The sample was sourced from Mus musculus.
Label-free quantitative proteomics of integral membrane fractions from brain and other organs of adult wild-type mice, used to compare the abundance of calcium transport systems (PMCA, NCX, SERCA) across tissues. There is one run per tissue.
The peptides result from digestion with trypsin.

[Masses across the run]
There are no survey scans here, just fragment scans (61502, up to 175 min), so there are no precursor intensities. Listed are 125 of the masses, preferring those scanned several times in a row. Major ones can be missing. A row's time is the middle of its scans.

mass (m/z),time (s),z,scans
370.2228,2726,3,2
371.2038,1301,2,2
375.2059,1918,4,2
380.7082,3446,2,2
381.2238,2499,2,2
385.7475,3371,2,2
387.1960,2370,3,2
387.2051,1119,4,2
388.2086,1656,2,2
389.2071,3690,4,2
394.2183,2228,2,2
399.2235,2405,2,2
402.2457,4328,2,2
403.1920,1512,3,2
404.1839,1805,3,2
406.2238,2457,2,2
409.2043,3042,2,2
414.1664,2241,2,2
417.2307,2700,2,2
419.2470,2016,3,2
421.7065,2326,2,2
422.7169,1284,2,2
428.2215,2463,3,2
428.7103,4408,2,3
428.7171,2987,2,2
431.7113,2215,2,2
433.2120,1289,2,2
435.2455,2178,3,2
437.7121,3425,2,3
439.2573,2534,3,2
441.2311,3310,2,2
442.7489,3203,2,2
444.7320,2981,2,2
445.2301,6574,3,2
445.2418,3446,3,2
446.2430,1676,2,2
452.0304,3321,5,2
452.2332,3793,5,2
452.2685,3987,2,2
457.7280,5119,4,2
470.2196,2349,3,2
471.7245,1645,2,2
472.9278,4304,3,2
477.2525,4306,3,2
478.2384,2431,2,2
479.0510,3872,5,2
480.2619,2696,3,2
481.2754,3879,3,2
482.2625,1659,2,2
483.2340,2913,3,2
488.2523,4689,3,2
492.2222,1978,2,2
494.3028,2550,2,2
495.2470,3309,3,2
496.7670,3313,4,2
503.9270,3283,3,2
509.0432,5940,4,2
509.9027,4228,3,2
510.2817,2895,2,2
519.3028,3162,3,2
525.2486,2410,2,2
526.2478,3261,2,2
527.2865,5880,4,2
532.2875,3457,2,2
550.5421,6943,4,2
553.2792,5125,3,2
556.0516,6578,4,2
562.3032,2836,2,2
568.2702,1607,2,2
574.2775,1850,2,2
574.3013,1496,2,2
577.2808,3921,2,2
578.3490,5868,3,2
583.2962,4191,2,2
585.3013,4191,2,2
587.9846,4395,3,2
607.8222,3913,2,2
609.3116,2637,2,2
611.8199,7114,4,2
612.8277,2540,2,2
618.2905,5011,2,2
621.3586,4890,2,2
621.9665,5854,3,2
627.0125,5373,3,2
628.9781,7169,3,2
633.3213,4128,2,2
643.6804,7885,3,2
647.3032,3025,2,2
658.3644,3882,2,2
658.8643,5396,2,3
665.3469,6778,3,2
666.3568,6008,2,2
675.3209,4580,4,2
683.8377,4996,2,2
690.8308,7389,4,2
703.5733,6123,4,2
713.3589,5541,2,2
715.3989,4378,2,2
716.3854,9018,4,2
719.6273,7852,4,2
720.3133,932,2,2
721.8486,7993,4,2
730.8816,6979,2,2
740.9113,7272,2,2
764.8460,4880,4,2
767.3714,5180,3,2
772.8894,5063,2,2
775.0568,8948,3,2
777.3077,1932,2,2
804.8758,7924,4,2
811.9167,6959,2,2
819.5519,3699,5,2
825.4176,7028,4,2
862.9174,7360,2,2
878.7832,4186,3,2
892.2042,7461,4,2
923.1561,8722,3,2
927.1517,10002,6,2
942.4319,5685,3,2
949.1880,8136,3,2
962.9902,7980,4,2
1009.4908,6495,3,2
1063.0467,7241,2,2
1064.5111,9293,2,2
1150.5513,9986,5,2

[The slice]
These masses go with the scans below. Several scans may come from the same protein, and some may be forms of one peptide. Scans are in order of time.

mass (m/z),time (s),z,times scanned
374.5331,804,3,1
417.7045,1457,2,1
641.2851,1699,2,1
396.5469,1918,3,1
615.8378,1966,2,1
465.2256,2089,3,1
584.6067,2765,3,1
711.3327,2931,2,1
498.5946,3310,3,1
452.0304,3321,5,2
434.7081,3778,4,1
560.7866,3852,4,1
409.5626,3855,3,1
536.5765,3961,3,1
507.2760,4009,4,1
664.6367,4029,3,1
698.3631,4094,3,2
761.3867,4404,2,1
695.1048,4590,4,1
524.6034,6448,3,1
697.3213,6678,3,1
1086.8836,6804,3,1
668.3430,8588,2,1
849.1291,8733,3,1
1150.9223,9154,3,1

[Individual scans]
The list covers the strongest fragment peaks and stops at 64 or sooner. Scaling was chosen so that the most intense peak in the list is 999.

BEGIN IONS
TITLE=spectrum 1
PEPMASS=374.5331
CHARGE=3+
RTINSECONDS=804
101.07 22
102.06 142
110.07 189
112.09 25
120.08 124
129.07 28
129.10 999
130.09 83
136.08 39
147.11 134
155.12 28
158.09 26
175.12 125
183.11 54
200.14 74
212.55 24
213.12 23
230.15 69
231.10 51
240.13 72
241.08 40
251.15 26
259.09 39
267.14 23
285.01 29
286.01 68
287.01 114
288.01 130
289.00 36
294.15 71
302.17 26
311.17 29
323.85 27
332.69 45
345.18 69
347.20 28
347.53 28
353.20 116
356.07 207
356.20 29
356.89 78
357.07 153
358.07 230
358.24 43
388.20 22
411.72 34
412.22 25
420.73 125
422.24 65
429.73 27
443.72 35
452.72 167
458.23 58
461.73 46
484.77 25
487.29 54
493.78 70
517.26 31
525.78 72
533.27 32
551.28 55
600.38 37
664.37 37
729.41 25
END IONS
Call: AKEELEKM[Oxidation]K
Confidence: 0.99
From: MICOS complex subunit Mic60 (Immt, Q8CAQ8)
Peak annotations:
102.06	immonium E
129.10	y1-H2O
130.09	y1-NH3
147.11	y1
183.11	b2-NH3
200.14	b2
230.15	y2-CH4SO
267.14	y4-H2O++
294.15	y2
311.17	b3-H2O
332.69	y5++
353.20	prec-CH4SO+++
358.24	y3-CH4SO
388.20	y6-H2O++
422.24	y3
429.73	y7-CH4SO++
452.72	y7-H2O++
458.23	b4
461.73	y7++
487.29	y4-CH4SO
493.78	y8-CH4SO++
517.26	y8-NH3++
525.78	y8++
533.27	y4-H2O
551.28	y4
664.37	y5
729.41	y6-CH4SO

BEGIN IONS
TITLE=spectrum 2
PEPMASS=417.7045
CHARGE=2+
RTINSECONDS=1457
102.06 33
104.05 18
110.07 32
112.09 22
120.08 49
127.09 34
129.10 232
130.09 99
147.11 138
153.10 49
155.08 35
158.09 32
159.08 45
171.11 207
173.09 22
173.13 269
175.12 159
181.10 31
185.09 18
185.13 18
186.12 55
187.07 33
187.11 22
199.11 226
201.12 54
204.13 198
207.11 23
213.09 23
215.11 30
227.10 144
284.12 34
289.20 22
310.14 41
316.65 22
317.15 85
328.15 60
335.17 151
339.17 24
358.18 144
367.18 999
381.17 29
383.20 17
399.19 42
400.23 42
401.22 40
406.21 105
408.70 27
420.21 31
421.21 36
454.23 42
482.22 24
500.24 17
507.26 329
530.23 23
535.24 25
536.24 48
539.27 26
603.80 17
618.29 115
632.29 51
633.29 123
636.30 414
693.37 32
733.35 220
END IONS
Call: TPETAMGK
Confidence: 0.99
From: Neutral amino acid transporter A (Slc1a4, O35874)
Peak annotations:
102.06	immonium E
104.05	immonium M
129.10	y1-H2O
130.09	y1-NH3
147.11	y1
155.08	int(TA-H2O)
171.11	a2
173.09	int(TA)
181.10	b2-H2O
186.12	y2-H2O
187.11	y2-NH3
199.11	b2
204.13	y2
227.10	int(PE)
310.14	b3-H2O
328.15	b3
335.17	y3
358.18	y7-H2O++
367.18	y7++
399.19	int(PETA)
406.21	y4
408.70	prec-H2O++
482.22	b5-H2O
500.24	b5
507.26	y5
530.23	int(PETAM)
618.29	y6-H2O
636.30	y6
733.35	y7

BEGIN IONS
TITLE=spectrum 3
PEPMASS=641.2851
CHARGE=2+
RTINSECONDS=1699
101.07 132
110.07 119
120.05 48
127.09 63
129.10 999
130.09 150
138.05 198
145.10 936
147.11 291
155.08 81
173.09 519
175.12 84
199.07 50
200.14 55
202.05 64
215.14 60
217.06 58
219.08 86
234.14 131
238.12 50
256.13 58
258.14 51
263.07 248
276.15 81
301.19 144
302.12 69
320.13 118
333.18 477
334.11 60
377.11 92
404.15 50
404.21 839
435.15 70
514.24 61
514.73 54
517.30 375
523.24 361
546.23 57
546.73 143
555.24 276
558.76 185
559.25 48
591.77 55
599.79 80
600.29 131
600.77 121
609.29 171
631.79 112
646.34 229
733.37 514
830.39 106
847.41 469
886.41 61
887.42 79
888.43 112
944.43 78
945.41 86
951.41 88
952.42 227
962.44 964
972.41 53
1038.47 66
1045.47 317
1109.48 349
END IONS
Call: TAM[Oxidation]DNSEIAGEK
Confidence: 0.99
From: MICOS complex subunit Mic60 (Immt, Q8CAQ8)
Peak annotations:
129.10	y1-H2O
130.09	y1-NH3
145.10	a2
147.11	y1
155.08	b2-H2O
173.09	b2
219.08	int(AM[Oxidation])
256.13	b3-CH4SO
258.14	y2-H2O
263.07	int(M[Oxidation]D)
276.15	y2
302.12	b3-H2O
320.13	b3
333.18	y3
334.11	int(AM[Oxidation]D)
377.11	int(M[Oxidation]DN)
404.21	y4
435.15	b4
517.30	y5
523.24	y10-CH4SO++
546.23	y10-H2O++
546.73	y10-NH3++
555.24	y10++
609.29	prec-CH4SO++
646.34	y6
733.37	y7
830.39	y8-NH3
847.41	y8
944.43	y9-H2O
945.41	y9-NH3
962.44	y9
1045.47	y10-CH4SO
1109.48	y10

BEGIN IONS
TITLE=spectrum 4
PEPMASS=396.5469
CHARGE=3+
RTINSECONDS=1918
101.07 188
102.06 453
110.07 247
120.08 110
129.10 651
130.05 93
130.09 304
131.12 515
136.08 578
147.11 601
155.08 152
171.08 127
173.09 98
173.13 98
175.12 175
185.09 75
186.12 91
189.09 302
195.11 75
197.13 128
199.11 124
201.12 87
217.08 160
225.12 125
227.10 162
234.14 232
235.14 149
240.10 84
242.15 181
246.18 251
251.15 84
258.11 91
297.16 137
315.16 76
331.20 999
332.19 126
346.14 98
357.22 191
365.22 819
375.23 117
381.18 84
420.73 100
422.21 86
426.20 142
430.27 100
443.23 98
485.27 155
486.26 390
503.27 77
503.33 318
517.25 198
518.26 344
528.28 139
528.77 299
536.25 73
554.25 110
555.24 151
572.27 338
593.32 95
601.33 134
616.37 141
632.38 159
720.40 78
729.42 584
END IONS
Call: KGEQELQEVK
Confidence: 0.99
From: Neutral amino acid transporter A (Slc1a4, O35874)
Peak annotations:
101.07	immonium Q
102.06	immonium E
129.10	y1-H2O
130.09	y1-NH3
147.11	y1
186.12	b2
246.18	y2
297.16	b3-H2O
315.16	b3
357.22	y3-H2O
375.23	y3
426.20	b4-NH3
443.23	b4
485.27	y4-H2O
486.26	y4-NH3
554.25	b5-H2O
555.24	b5-NH3
572.27	b5
616.37	y5

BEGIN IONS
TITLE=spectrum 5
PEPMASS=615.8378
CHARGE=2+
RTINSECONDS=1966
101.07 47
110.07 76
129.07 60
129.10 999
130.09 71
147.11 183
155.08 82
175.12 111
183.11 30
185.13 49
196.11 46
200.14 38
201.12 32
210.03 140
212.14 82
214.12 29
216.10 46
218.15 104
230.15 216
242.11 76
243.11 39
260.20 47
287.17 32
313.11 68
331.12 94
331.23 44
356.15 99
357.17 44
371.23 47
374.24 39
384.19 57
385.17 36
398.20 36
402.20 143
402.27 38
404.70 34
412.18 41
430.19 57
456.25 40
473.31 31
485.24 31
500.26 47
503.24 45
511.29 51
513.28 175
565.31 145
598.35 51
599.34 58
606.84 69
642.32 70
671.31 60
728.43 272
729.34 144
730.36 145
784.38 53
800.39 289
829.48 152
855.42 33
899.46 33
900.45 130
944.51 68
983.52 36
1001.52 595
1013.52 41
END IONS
Call: TKGDTPASAALAK
Confidence: 0.99
From: a variant or close relative of MICOS complex subunit Mic60 (Immt, Q8CAQ8)
Peak annotations:
129.10	y1-H2O
130.09	y1-NH3
147.11	y1
185.13	int(AL)
200.14	y2-H2O
201.12	y2-NH3
212.14	b2-H2O
218.15	y2
230.15	b2
287.17	b3
331.23	y3
357.17	int(TPAS)
384.19	b4-H2O
385.17	b4-NH3
398.20	int(PASAA)
402.20	b4
402.27	y4
473.31	y5
485.24	b5-H2O
503.24	b5
511.29	int(PASAAL)
565.31	y12++
728.43	y8
829.48	y9
983.52	y11-H2O
1001.52	y11
1013.52	b11

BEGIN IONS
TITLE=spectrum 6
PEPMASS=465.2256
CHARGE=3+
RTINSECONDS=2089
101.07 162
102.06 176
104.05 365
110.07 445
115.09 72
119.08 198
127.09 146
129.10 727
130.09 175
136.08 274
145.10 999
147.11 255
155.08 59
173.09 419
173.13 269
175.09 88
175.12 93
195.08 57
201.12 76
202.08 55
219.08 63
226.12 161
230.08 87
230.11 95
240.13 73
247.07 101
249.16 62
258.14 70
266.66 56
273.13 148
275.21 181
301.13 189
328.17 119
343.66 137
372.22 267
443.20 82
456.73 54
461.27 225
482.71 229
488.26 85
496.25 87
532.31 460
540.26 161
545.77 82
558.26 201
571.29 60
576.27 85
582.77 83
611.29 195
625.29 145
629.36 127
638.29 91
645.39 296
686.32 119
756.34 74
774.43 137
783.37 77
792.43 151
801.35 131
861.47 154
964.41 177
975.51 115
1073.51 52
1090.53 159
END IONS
Compared with scan 3, the neutral mass is about 112.10 Da heavier. Recurring here: that scan's b2 and y1. Moved by the same mass, divided by the ion's charge: that scan's y10++ to 611.29 (y11++ here).
Call: TAMDNSEIAGEKK
Confidence: 0.99
From: MICOS complex subunit Mic60 (Immt, Q8CAQ8)
Peak annotations:
102.06	immonium E
104.05	immonium M
129.10	y1-H2O
130.09	y1-NH3
145.10	a2
147.11	y1
155.08	b2-H2O
173.09	b2
202.08	int(NS)
219.08	int(MD-CO)
230.08	int(DN)
247.07	int(MD)
258.14	y5-NH3++
266.66	y5++
275.21	y2
461.27	y4
488.26	y9++
532.31	y5
545.77	y10++
611.29	y11++
645.39	y6
774.43	y7
861.47	y8
975.51	y9
1073.51	y10-NH3
1090.53	y10

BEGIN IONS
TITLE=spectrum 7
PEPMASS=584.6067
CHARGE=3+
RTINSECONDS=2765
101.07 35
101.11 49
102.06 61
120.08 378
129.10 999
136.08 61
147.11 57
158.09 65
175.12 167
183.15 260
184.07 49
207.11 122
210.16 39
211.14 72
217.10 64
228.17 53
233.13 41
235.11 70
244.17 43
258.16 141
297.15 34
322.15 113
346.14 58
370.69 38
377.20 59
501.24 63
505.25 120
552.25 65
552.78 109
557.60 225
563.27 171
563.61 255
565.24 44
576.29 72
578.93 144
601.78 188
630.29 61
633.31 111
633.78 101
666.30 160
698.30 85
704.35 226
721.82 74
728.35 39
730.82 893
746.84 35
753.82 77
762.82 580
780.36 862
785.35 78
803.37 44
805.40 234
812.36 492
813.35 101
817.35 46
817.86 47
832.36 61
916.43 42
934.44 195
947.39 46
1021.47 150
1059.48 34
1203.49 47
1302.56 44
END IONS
Call: KVEEVRDAMENEM[Oxidation]R
Confidence: 0.98
From: MICOS complex subunit Mic60 (Immt, Q8CAQ8)
Peak annotations:
101.11	a1
102.06	immonium E
158.09	y1-NH3
175.12	y1
210.16	b2-H2O
211.14	b2-NH3
217.10	y3-H2O++
228.17	b2
258.16	y2-CH4SO
322.15	y2
501.24	y4-CH4SO
563.27	prec-CH4SO+++
563.61	prec-CH4SO+++ isotope
565.24	y4
578.93	prec-NH3+++
601.78	y10-CH4SO++
630.29	y5-CH4SO
633.78	y10++
666.30	y11-CH4SO++
698.30	y11++
730.82	y12-CH4SO++
753.82	y12-H2O++
762.82	y12++
780.36	y13-CH4SO++
812.36	y13++
832.36	y7-CH4SO
947.39	y8-CH4SO

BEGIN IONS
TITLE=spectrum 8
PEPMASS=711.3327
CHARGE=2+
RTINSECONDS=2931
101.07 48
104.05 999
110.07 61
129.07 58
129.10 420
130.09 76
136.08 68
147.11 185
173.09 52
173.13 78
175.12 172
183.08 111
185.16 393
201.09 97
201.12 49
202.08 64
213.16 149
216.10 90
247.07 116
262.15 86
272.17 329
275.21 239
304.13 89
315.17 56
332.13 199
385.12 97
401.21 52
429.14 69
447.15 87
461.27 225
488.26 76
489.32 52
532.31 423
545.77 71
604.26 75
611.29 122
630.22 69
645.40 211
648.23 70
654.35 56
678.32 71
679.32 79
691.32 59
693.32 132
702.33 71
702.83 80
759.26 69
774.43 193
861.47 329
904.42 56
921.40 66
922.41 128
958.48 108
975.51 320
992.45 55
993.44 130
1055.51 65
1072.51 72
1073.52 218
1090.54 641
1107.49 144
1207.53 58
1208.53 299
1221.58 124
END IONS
Compared with scan 6, the neutral mass is about 28.00 Da heavier. Shared peaks include that scan's y6, y7, y8, y9, y9++, y10, y10++ and y11++. Shifted by that mass: scan 6's b2 to 201.09.
Call: [Formyl]-TAMDNSEIAGEKK
Confidence: 0.85
From: MICOS complex subunit Mic60 (Immt, Q8CAQ8)
Peak annotations:
101.07	int(AG-CO)
104.05	immonium M
129.07	int(AG)
129.10	y1-H2O
130.09	y1-NH3
147.11	y1
173.09	a2
183.08	b2-H2O
201.09	b2
202.08	int(NS)
247.07	int(MD)
275.21	y2
304.13	a3
315.17	int(GEK)
332.13	b3
429.14	b4-H2O
447.15	b4
461.27	y4
488.26	y9++
532.31	y5
545.77	y10++
611.29	y11++
630.22	b6-H2O
645.40	y6
648.23	b6
702.33	prec-H2O++
702.83	prec-H2O++ isotope
759.26	b7-H2O
774.43	y7
861.47	y8
958.48	y9-NH3
975.51	y9
1073.52	y10-NH3
1090.54	y10
1221.58	y11

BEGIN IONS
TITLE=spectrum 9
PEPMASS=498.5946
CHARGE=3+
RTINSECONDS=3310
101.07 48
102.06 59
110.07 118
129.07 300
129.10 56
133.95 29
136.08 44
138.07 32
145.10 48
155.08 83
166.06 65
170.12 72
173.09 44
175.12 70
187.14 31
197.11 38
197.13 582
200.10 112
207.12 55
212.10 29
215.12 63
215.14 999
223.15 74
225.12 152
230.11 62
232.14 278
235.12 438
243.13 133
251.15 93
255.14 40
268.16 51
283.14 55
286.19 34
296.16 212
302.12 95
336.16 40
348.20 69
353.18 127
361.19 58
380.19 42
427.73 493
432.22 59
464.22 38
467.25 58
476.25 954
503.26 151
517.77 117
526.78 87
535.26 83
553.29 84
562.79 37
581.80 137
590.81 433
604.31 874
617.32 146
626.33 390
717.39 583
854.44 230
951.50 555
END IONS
Call: EIAGATPHITAAEGR
Confidence: 0.99
From: MICOS complex subunit Mic60 (Immt, Q8CAQ8)
Peak annotations:
101.07	int(AG-CO)
102.06	a1
110.07	immonium H
129.07	int(AG)
145.10	int(AT-CO)
155.08	int(AT-H2O)
173.09	int(AT)
175.12	y1
200.10	int(AGA)
207.12	int(PH-CO)
212.10	int(GAT-H2O)
215.12	y2-NH3
215.14	a2
223.15	int(HI-CO)
225.12	b2-H2O
230.11	int(GAT)
232.14	y2
235.12	int(PH)
243.13	b2
251.15	int(HI)
296.16	b3-H2O
336.16	int(TPH)
348.20	int(PHI)
353.18	b4-H2O
361.19	y3
380.19	b8-H2O++
427.73	y8++
432.22	y4
467.25	y9-H2O++
476.25	y9++
503.26	y5
517.77	y10-H2O++
526.78	y10++
553.29	y11-H2O++
581.80	y12-H2O++
590.81	y12++
604.31	y6
617.32	y13-H2O++
626.33	y13++
717.39	y7
854.44	y8
951.50	y9

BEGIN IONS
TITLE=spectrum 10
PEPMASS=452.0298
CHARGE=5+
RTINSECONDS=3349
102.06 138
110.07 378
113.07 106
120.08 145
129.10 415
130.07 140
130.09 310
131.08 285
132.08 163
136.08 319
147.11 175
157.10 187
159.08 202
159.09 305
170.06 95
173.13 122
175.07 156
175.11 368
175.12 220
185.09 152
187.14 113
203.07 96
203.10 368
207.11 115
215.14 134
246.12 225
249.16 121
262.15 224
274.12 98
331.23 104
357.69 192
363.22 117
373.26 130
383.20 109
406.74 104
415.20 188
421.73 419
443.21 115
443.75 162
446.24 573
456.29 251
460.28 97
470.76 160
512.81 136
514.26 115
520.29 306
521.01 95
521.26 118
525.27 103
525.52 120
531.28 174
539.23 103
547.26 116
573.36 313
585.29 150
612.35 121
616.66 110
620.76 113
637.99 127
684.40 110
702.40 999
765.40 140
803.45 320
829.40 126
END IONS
Call: ASWTRPEKQETLDGHM[Oxidation]VVR
Confidence: 0.90
From: Neural cell adhesion molecule 1 (Ncam1, A0A0A6YY91)
Peak annotations:
102.06	immonium E
110.07	immonium H
131.08	a2
159.08	b2
159.09	immonium W
175.12	y1
357.69	y6++
373.26	y3
383.20	y16^5
415.20	y7++
456.29	y4-CH4SO
520.29	y4
637.99	y16+++
765.40	y7-CH4SO
829.40	y7
Likely co-fragmented peptide: TTELEALK, charge 2, m/z 452.75; its peaks: y1 147.11, b2 203.10, y3 331.23, y4 460.28, y5 573.36, y6 702.40, y7 803.45

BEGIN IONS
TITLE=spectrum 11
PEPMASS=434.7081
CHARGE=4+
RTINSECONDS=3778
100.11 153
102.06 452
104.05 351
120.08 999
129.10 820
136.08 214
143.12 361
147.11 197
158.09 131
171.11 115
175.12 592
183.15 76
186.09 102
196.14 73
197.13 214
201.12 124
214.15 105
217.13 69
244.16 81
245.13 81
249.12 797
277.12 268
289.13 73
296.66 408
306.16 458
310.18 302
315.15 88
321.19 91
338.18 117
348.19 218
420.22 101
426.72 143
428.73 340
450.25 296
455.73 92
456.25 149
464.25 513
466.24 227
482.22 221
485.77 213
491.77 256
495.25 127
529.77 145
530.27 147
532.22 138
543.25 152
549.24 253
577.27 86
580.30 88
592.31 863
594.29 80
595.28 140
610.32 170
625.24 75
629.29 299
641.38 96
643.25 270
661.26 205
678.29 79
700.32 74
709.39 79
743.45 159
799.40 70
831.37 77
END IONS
Compared with scan 7, this peptide measures about 15.99 Da lighter. Shared peaks include that scan's y1. Moved by the same mass: scan 7's y2 to 306.16, y4 to 549.24.
Call: KVEEVRDAMENEMR
Confidence: 0.90
From: MICOS complex subunit Mic60 (Immt, Q8CAQ8)
Peak annotations:
102.06	immonium E
104.05	immonium M
158.09	y1-NH3
175.12	y1
306.16	y2
420.22	b7-NH3++
428.73	b7++
455.73	b8-NH3++
464.25	b8++
529.77	b9++
530.27	b9++ isotope
532.22	y4-NH3
549.24	y4
594.29	b10++
661.26	y5-NH3
678.29	y5

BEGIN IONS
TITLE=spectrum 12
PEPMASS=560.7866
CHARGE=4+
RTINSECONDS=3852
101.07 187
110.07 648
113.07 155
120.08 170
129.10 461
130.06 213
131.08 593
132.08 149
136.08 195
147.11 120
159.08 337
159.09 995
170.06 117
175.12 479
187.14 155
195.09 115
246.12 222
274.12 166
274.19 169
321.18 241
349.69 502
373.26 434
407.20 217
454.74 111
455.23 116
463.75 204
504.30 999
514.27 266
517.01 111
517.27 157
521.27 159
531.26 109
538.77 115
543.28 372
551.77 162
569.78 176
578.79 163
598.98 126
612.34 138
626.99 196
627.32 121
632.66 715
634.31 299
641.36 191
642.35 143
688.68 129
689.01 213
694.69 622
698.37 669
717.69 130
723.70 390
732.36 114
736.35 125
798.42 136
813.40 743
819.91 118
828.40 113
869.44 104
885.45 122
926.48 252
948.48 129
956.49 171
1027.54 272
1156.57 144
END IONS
Relative to scan 10, the neutral mass is about 16.00 Da lighter. The peaks in common include scan 10's b2, y1 and y3. Moved by the same mass, divided by the ion's charge: that scan's y4 to 504.30, y6++ to 349.69, y7 to 813.40, y7++ to 407.20, y16+++ to 632.66.
Call: ASWTRPEKQETLDGHMVVR
Confidence: 0.99
From: Neural cell adhesion molecule 1 (Ncam1, A0A0A6YY91)
Peak annotations:
101.07	immonium Q
110.07	immonium H
131.08	a2
159.08	b2
159.09	immonium W
175.12	y1
195.09	int(GH)
246.12	int(SW-CO)
274.12	int(SW)
274.19	y2
321.18	y5++
349.69	y6++
373.26	y3
407.20	y7++
454.74	y8-H2O++
455.23	y8-NH3++
463.75	y8++
504.30	y4
514.27	y9++
531.26	int(SWTR)
569.78	y10-H2O++
578.79	y10++
598.98	y15+++
632.66	y16+++
634.31	y11-NH3++
641.36	y5
694.69	y17+++
698.37	y6
723.70	y18+++
813.40	y7
819.91	y14++
828.40	b7
926.48	y8
948.48	y16++
956.49	b8
1027.54	y9
1156.57	y10

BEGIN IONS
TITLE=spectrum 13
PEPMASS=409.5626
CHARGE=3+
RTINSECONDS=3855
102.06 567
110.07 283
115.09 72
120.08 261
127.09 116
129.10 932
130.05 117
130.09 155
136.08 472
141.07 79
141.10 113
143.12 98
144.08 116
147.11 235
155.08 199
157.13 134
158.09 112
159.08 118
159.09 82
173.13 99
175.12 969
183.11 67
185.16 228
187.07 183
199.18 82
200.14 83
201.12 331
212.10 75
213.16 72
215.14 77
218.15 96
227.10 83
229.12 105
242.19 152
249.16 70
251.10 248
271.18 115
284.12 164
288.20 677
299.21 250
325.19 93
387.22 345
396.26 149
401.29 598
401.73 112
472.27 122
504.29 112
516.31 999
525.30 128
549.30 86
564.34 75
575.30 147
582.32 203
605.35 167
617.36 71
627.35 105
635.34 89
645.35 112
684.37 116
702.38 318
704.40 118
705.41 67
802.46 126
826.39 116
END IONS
Call: KLGPEGEDLIR
Confidence: 0.99
From: Neutral amino acid transporter A (Slc1a4, O35874)
Peak annotations:
102.06	immonium E
127.09	int(GP-CO)
141.10	b3-H2O++
155.08	int(GP)
158.09	y1-NH3
159.08	int(EG-CO)
175.12	y1
187.07	int(EG)
201.12	int(DL-CO)
227.10	int(PE)
229.12	int(DL)
242.19	b2
271.18	y2-NH3
284.12	int(GPE)
288.20	y2
299.21	b3
396.26	b4
401.29	y3
516.31	y4
525.30	b5
582.32	b6
627.35	y5-H2O
645.35	y5
684.37	y6-H2O
702.38	y6
826.39	b8

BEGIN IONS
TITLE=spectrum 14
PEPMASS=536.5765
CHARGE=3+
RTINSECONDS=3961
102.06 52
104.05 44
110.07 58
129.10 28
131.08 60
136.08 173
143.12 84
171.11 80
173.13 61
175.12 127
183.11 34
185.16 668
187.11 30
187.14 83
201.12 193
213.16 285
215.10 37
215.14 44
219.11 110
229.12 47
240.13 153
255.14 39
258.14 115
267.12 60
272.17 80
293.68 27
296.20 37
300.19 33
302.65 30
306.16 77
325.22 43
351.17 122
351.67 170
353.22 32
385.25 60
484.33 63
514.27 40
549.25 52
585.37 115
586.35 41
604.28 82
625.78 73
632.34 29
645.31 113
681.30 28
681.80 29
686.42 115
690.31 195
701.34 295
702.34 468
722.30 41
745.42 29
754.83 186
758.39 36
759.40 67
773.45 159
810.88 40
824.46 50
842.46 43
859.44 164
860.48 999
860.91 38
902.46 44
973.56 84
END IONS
Against scan 11, the neutral mass is about 128.10 Da lighter. Recurring here: that scan's y1, y2 and y4.
Call: VEEVRDAMENEMR
Confidence: 0.90
From: MICOS complex subunit Mic60 (Immt, Q8CAQ8)
Peak annotations:
102.06	immonium E
104.05	immonium M
175.12	y1
201.12	a2
229.12	b2
306.16	y2
549.25	y4
681.30	y11-H2O++
681.80	y11-NH3++
690.31	y11++
754.83	y12++
Likely co-fragmented peptide: VLSSTTVLPR, charge 2, m/z 536.82; its peaks: b2 213.16, y2 272.17, b3 300.19, y3 385.25, y5 585.37, y6 686.42, y7 773.45

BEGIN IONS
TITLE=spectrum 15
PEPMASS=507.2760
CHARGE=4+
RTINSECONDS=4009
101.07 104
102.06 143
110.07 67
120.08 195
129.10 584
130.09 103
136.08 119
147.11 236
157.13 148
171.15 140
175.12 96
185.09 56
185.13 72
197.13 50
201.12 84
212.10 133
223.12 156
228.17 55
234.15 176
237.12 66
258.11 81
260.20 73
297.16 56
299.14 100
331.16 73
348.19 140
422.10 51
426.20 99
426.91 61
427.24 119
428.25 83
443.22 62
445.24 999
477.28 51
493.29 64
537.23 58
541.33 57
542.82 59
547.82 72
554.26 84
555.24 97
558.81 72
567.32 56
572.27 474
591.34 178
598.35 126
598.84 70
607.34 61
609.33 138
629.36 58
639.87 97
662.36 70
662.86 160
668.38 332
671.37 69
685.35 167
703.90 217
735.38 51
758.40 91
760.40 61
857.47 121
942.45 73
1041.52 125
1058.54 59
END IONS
Compared with scan 4, the neutral mass is about 838.46 Da heavier. Recurring here: that scan's b4, b5 and y1.
Call: KGEQELQEVKVEAIPNSK
Confidence: 0.99
From: Neutral amino acid transporter A (Slc1a4, O35874)
Peak annotations:
101.07	immonium Q
102.06	immonium E
129.10	y1-H2O
130.09	y1-NH3
147.11	y1
157.13	int(AI-CO)
185.13	int(AI)
212.10	int(PN)
223.12	y4++
228.17	int(VK)
234.15	y2
258.11	int(EQ)
297.16	b3-H2O
299.14	int(PNS)
331.16	y3-NH3
348.19	y3
426.20	b4-NH3
428.25	int(KVEA)
443.22	b4
445.24	y4
493.29	y9++
542.82	y10++
554.26	b5-H2O
555.24	b5-NH3
572.27	b5
607.34	y11++
629.36	y6
662.36	y12-H2O++
662.86	y12-NH3++
671.37	y12++
685.35	b6
758.40	y7
857.47	y8
942.45	b8
1041.52	b9

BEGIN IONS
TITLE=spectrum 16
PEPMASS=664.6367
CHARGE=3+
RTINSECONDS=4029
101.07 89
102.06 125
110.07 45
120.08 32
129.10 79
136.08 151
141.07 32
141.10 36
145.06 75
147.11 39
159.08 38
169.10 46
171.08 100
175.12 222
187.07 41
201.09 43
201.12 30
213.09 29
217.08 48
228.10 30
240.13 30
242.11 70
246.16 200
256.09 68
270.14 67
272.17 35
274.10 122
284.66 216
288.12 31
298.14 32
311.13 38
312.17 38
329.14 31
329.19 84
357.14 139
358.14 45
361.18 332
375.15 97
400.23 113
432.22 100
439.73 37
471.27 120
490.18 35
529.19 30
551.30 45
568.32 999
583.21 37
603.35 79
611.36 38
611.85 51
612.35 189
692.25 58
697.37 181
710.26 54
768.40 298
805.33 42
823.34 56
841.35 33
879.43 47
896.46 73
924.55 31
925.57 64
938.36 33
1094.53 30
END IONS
Call: SGETN[Deamidated]GYLDGTQAEPAAGPR
Confidence: 0.98
From: Neutral amino acid transporter A (Slc1a4, O35874)
Peak annotations:
101.07	immonium Q
102.06	immonium E
136.08	immonium Y
141.07	int(GT-H2O)
141.10	int(PA-CO)
145.06	b2
159.08	int(GT)
169.10	int(PA)
175.12	y1
187.07	int(GE)
201.09	int(AE)
217.08	int(TN[Deamidated])
240.13	int(PAA)
256.09	b3-H2O
272.17	y2
274.10	b3
284.66	y6++
288.12	int(GET)
298.14	int(AEP)
311.13	int(QAE-H2O)
312.17	y3-NH3
329.14	int(QAE)
329.19	y3
357.14	b4-H2O
375.15	b4
400.23	y4
439.73	y9-H2O++
471.27	y5
490.18	b5
529.19	b6-H2O
568.32	y6
692.25	b7-H2O
697.37	y7
710.26	b7
768.40	y8
805.33	b8-H2O
823.34	b8
879.43	y9-NH3
896.46	y9

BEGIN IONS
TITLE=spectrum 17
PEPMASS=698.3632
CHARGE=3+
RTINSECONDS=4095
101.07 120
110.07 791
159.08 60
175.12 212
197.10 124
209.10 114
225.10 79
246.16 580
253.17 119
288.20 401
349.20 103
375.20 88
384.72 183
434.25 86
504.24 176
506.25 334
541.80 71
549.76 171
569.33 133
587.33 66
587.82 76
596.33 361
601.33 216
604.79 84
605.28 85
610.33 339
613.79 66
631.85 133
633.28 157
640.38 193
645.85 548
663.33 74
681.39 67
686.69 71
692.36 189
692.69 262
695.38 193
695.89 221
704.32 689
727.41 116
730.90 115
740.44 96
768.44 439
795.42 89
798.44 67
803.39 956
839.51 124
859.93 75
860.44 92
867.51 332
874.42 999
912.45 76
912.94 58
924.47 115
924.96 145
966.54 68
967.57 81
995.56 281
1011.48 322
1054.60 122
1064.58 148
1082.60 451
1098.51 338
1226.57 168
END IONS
Call: LRGIEQAVQSHAVAEEEAR
Confidence: 0.99
From: MICOS complex subunit Mic60 (Immt, Q8CAQ8)
Peak annotations:
101.07	immonium Q
110.07	immonium H
175.12	y1
197.10	int(SH-CO)
209.10	int(HA)
225.10	int(SH)
246.16	y2
253.17	b2-NH3
349.20	b6++
375.20	y3
384.72	b7++
434.25	b8++
504.24	y4
506.25	y9++
541.80	b10++
549.76	y10++
569.33	b5
601.33	b11-H2O++
604.79	y11-H2O++
605.28	y11-NH3++
610.33	b11++
613.79	y11++
633.28	y5
645.85	b12++
663.33	y12++
692.36	prec-H2O+++
692.69	prec-NH3+++
695.38	b13++
695.89	b13++ isotope
704.32	y6
730.90	b14++
740.44	a7
768.44	b7
795.42	b15++
803.39	y7
839.51	a8
867.51	b8
874.42	y8
912.45	y17++
924.47	b17++
924.96	b17++ isotope
967.57	a9
995.56	b9
1011.48	y9
1054.60	a10
1064.58	b10-H2O
1082.60	b10
1098.51	y10
1226.57	y11
Likely co-fragmented peptide: SASDINLKGDQPAASPGPTLR, charge 3, m/z 699.03; its peaks: b2 159.08, y2 288.20, y6 640.38, y7 727.41, y8 798.44, y10 966.54

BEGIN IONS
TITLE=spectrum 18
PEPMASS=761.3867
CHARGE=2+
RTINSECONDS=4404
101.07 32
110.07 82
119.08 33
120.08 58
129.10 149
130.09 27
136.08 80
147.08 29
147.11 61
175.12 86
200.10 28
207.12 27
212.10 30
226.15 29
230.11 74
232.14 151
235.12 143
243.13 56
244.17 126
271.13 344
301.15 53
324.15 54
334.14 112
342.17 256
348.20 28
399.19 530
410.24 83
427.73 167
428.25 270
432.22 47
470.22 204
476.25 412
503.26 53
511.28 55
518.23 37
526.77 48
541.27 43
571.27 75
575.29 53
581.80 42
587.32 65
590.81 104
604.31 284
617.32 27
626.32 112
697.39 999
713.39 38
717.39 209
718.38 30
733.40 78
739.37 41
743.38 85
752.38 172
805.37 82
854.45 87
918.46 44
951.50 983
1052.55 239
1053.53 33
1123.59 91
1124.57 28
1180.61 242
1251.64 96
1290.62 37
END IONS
Relative to scan 9, this peptide measures about 28.00 Da heavier. Shared peaks include that scan's y7, y8, y8++, y9, y9++, y10++, y12++ and y13++. Shifted by that mass: that scan's b2 to 271.13.
Call: [Formyl]-EIAGATPHITAAEGR
Confidence: 0.90
From: MICOS complex subunit Mic60 (Immt, Q8CAQ8)
Peak annotations:
110.07	immonium H
175.12	y1
200.10	int(AGA)
207.12	int(PH-CO)
212.10	int(GAT-H2O)
230.11	int(GAT)
232.14	y2
235.12	int(PH)
243.13	a2
271.13	b2
301.15	int(AGAT)
324.15	b3-H2O
342.17	b3
399.19	b4
427.73	y8++
432.22	y4
470.22	b5
476.25	y9++
503.26	y5
526.77	y10++
571.27	b6
581.80	y12-H2O++
590.81	y12++
604.31	y6
617.32	y13-H2O++
626.32	y13++
717.39	y7
752.38	prec-H2O++
854.45	y8
918.46	b9
951.50	y9
1052.55	y10
1123.59	y11
1180.61	y12
1251.64	y13
1290.62	b13

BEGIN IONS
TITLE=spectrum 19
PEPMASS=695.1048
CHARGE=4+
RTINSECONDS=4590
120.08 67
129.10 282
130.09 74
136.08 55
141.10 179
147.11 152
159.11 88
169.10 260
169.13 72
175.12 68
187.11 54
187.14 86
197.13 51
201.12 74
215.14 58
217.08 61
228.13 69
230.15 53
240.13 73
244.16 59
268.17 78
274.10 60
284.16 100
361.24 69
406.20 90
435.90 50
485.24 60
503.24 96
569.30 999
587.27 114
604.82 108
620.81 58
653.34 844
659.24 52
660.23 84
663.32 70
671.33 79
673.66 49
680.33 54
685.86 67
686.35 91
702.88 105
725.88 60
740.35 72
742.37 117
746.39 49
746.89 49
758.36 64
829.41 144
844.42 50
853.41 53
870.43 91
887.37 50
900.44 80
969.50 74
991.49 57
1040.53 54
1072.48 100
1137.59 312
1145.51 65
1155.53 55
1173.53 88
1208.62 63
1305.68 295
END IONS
Call: TKGDTPASAAGDTLSVPAPAVQHEDTIK
Confidence: 0.99
From: a variant or close relative of MICOS complex subunit Mic60 (Immt, Q8CAQ8)
Peak annotations:
129.10	y1-H2O
130.09	y1-NH3
141.10	int(PA-CO)
147.11	y1
159.11	int(SV-CO)
169.10	int(PA)
169.13	int(VP-CO)
187.11	int(SV)
187.14	int(TL-CO)
197.13	int(VP)
201.12	int(LS)
215.14	int(TL)
217.08	int(DT)
228.13	int(VQ)
230.15	b2
240.13	int(APA)
268.17	int(VPA)
274.10	int(GDT)
284.16	int(SVP)
361.24	y3
406.20	b9-H2O++
435.90	y12+++
485.24	b5-H2O
503.24	b5
569.30	y10++
587.27	b13++
604.82	y11++
653.34	y12++
671.33	b7
702.88	y13++
740.35	b8-H2O
742.37	y6
746.39	y14++
746.89	y14++ isotope
758.36	b8
829.41	b9
853.41	y7-NH3
870.43	y7
900.44	b10
969.50	y8
1040.53	y9
1072.48	b12
1137.59	y10
1155.53	b13-H2O
1173.53	b13
1208.62	y11
1305.68	y12

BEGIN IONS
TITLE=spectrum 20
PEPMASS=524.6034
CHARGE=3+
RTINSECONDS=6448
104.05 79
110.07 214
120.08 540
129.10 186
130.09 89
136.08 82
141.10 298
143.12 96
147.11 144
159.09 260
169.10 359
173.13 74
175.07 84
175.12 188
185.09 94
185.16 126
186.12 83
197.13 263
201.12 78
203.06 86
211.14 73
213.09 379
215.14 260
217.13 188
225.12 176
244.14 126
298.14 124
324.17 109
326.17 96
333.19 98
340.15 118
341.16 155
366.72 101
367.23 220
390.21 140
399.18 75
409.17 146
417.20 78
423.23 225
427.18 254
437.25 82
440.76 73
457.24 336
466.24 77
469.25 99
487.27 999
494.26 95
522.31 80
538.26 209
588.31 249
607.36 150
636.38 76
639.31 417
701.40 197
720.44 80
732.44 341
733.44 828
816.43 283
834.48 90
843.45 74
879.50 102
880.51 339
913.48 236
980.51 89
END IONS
Call: ELDSITPDITPGWK
Confidence: 0.99
From: MICOS complex subunit Mic60 (Immt, Q8CAQ8)
Peak annotations:
129.10	y1-H2O
130.09	y1-NH3
147.11	y1
159.09	immonium W
215.14	a2
225.12	b2-H2O
244.14	y4++
326.17	int(PDI)
333.19	y2
340.15	b3-H2O
341.16	int(PGW)
390.21	y3
417.20	int(DSIT)
427.18	b4-H2O
457.24	y8++
469.25	y4-H2O
487.27	y4
588.31	y5
701.40	y6
816.43	y7
913.48	y8

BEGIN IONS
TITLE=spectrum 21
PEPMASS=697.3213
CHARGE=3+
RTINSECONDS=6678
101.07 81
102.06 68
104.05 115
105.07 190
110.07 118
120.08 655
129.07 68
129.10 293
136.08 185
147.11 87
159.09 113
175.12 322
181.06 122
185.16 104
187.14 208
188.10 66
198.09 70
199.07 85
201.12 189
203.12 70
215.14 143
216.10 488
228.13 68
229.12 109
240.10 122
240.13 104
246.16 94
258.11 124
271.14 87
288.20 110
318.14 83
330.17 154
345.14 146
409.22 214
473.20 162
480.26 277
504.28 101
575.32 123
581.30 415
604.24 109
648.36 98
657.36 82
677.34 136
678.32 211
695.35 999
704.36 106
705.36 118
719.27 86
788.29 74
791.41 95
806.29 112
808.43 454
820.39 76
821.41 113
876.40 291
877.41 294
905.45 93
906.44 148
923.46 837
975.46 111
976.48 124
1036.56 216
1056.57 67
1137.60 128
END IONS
Call: SQEQMDSFTLDINTAYAR
Confidence: 0.99
From: MICOS complex subunit Mic60 (Immt, Q8CAQ8)
Peak annotations:
101.07	immonium Q
102.06	immonium E
104.05	immonium M
120.08	immonium F
136.08	immonium Y
175.12	y1
187.14	int(TL-CO)
188.10	a2
198.09	b2-H2O
199.07	b2-NH3
215.14	int(TL)
216.10	b2
228.13	int(IN)
240.10	int(QE-H2O)
246.16	y2
258.11	int(QE)
330.17	int(TLD)
345.14	b3
409.22	y3
473.20	b4
480.26	y4
581.30	y5
604.24	b5
677.34	y6-H2O
678.32	y6-NH3
695.35	y6
719.27	b6
788.29	b7-H2O
791.41	y7-NH3
806.29	b7
808.43	y7
905.45	y8-H2O
906.44	y8-NH3
923.46	y8
1137.60	y10
Likely co-fragmented peptide: VGNIEIKDLMVGDEASELR, charge 3, m/z 696.69; its peaks: b3 271.14, y2 288.20, y4 504.28, y5 575.32, y6 704.36, y8 876.40

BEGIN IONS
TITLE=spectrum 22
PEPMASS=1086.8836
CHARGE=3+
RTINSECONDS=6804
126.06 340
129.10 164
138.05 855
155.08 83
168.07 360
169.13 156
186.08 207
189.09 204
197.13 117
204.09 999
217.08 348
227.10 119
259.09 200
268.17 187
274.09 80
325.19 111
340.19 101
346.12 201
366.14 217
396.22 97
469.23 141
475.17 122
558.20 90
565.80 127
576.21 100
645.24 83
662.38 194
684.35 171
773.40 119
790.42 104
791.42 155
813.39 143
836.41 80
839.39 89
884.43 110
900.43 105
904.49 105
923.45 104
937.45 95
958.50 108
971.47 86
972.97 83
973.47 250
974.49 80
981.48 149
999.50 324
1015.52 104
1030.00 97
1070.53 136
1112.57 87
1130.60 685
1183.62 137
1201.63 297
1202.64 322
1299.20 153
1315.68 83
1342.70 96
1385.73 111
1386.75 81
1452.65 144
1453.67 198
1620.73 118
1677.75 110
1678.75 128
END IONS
Call: SEEETSPLVTHQNPAGPVAIAPELESKESVL
Confidence: 0.90
From: Neutral amino acid transporter A (Slc1a4, O35874)
Peak annotations:
189.09	a2
217.08	b2
268.17	int(PVA)
325.19	int(AGPV)
340.19	int(PEL)
346.12	b3
469.23	int(PELE)
475.17	b4
558.20	b5-H2O
565.80	y10++
576.21	b5
645.24	b6-H2O
662.38	y6
684.35	int(PELESK)
773.40	y7-H2O
791.42	y7
839.39	b16++
904.49	y8
937.45	b18++
972.97	b19++
1015.52	y9-H2O
1112.57	y10-H2O
1130.60	y10
1183.62	y11-H2O
1201.63	y11
1202.64	y11 isotope
1385.73	y13
1452.65	b13
1453.67	b13 isotope
1620.73	b15
1677.75	b16
1678.75	b16 isotope

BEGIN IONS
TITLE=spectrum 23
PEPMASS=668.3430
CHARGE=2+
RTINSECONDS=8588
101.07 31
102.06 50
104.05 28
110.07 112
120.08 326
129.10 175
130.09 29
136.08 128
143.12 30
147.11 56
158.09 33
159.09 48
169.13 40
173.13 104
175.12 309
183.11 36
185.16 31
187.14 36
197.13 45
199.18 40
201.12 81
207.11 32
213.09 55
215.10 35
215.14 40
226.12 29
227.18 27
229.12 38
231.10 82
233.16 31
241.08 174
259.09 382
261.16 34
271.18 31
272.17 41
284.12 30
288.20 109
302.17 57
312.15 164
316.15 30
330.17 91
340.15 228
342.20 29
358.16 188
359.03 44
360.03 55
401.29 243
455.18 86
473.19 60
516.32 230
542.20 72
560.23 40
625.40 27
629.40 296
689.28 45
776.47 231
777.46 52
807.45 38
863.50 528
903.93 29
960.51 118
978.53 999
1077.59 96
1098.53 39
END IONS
Call: [Formyl]-ETVDSFLDLLR
Confidence: 0.80
Also possible: ET[Formyl]VDSFLDLLR (0.10)
The peaks do not settle the modification site.
From: Neutral amino acid transporter A (Slc1a4, O35874)
Peak annotations for the first candidate:
102.06	immonium E
120.08	immonium F
158.09	y1-NH3
173.13	int(TV-CO)
175.12	y1
183.11	int(TV-H2O)
199.18	int(LL-CO)
201.12	int(TV)
215.10	int(VD)
227.18	int(LL)
229.12	int(LD)
231.10	a2
233.16	int(FL-CO)
241.08	b2-H2O
259.09	b2
261.16	int(FL)
271.18	y2-NH3
288.20	y2
316.15	int(TVD)
330.17	a3
340.15	b3-H2O
342.20	int(LDL)
358.16	b3
401.29	y3
455.18	b4-H2O
473.19	b4
516.32	y4
629.40	y5
689.28	b6-H2O
776.47	y6
863.50	y7
960.51	y8-H2O
978.53	y8
1077.59	y9

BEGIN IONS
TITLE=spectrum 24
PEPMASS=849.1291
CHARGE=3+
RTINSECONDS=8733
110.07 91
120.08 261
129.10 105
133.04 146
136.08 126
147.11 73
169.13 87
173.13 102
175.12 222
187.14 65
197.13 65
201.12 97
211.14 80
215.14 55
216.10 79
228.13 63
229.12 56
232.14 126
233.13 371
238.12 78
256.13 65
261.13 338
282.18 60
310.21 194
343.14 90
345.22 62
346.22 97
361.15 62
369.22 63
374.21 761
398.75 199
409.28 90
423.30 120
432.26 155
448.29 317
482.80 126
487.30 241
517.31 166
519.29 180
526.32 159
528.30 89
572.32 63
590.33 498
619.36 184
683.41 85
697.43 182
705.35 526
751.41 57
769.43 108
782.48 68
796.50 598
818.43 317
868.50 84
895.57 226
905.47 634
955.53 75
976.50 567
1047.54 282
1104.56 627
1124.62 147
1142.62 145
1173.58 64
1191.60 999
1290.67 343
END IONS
Call: M[Oxidation]IILPLVVC[Carbamidomethyl]SLVSGAASLDASSLGR
Confidence: 0.99
From: Neutral amino acid transporter A (Slc1a4, O35874)
Peak annotations:
133.04	immonium C(cam)
173.13	int(SL-CO)
175.12	y1
197.13	b2-CH4SO
201.12	int(SL)
211.14	int(LP)
216.10	int(SGA)
229.12	int(LD)
232.14	y2
233.13	a2
261.13	b2
310.21	b3-CH4SO
343.14	int(C[Carbamidomethyl]SL-H2O)
345.22	y3
346.22	a3
361.15	int(C[Carbamidomethyl]SL)
374.21	b3
409.28	int(PLVV)
423.30	b4-CH4SO
432.26	y4
487.30	b4
519.29	y5
572.32	y6-H2O
590.33	y6
697.43	b6
705.35	y7
796.50	b7
818.43	y8
895.57	b8
905.47	y9
976.50	y10
1047.54	y11
1104.56	y12
1124.62	b10-H2O
1142.62	b10
1173.58	y13-H2O
1191.60	y13
1290.67	y14

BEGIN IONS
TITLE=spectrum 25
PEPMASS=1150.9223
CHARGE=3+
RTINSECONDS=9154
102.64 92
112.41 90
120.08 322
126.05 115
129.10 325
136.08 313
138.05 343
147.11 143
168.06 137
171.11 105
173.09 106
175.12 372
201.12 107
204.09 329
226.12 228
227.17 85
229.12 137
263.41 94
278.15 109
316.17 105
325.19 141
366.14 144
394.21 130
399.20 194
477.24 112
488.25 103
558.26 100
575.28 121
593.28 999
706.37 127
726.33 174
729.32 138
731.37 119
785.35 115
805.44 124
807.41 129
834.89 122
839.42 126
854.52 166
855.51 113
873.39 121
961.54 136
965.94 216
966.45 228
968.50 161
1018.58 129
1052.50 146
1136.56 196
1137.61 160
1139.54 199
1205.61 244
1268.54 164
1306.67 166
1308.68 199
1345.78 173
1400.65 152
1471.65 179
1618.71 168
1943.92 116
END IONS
Call: KNPFTFLLGLLTPFATAFATC[Carbamidomethyl]SSSATLPSMMK
Confidence: 0.90
From: Neutral amino acid transporter A (Slc1a4, O35874)
Peak annotations:
120.08	immonium F
129.10	y1-H2O
147.11	y1
226.12	b2-NH3
278.15	y2
316.17	int(PFA)
488.25	int(PFATA)
575.28	y5-H2O
593.28	y5
706.37	y6
807.41	y7
961.54	b8
1018.58	b9
1052.50	y10
1139.54	y11
1345.78	b12
1400.65	y13
1471.65	y14
1618.71	y15

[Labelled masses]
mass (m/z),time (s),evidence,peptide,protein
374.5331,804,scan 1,AKEELEKM[Oxidation]K,Immt
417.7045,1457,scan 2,TPETAMGK,Slc1a4
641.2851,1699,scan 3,TAM[Oxidation]DNSEIAGEK,Immt
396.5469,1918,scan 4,KGEQELQEVK,Slc1a4
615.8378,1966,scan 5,TKGDTPASAALAK,a variant or close relative of Immt
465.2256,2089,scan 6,TAMDNSEIAGEKK,Immt
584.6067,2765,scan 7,KVEEVRDAMENEM[Oxidation]R,Immt
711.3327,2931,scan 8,[Formyl]-TAMDNSEIAGEKK,Immt
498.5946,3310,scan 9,EIAGATPHITAAEGR,Immt
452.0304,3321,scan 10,ASWTRPEKQETLDGHM[Oxidation]VVR,Ncam1
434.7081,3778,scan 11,KVEEVRDAMENEMR,Immt
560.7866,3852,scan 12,ASWTRPEKQETLDGHMVVR,Ncam1
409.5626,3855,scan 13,KLGPEGEDLIR,Slc1a4
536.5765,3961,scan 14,VEEVRDAMENEMR,Immt
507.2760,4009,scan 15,KGEQELQEVKVEAIPNSK,Slc1a4
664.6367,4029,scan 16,SGETN[Deamidated]GYLDGTQAEPAAGPR,Slc1a4
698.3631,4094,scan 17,LRGIEQAVQSHAVAEEEAR,Immt
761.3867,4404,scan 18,[Formyl]-EIAGATPHITAAEGR,Immt
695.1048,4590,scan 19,TKGDTPASAAGDTLSVPAPAVQHEDTIK,a variant or close relative of Immt
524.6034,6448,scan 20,ELDSITPDITPGWK,Immt
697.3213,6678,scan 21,SQEQMDSFTLDINTAYAR,Immt
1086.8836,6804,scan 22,SEEETSPLVTHQNPAGPVAIAPELESKESVL,Slc1a4
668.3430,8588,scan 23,[Formyl]-ETVDSFLDLLR (site uncertain),Slc1a4
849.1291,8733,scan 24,M[Oxidation]IILPLVVC[Carbamidomethyl]SLVSGAASLDASSLGR,Slc1a4
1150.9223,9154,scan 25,KNPFTFLLGLLTPFATAFATC[Carbamidomethyl]SSSATLPSMMK,Slc1a4

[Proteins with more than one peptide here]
- Scans 1, 3, 5, 6, 7, 8, 9, 11, 14, 17, 18, 19, 20 and 21: 11 peptides of MICOS complex subunit Mic60 (Immt, Q8CAQ8) or of its close relatives.
- Scans 2, 4, 13, 15, 16, 22, 23, 24 and 25: 9 peptides of Neutral amino acid transporter A (Slc1a4, O35874). These scans cover residues 4-31, 88-112, 166-176, 239-249, 323-354 and 484-532 of its 532 residues.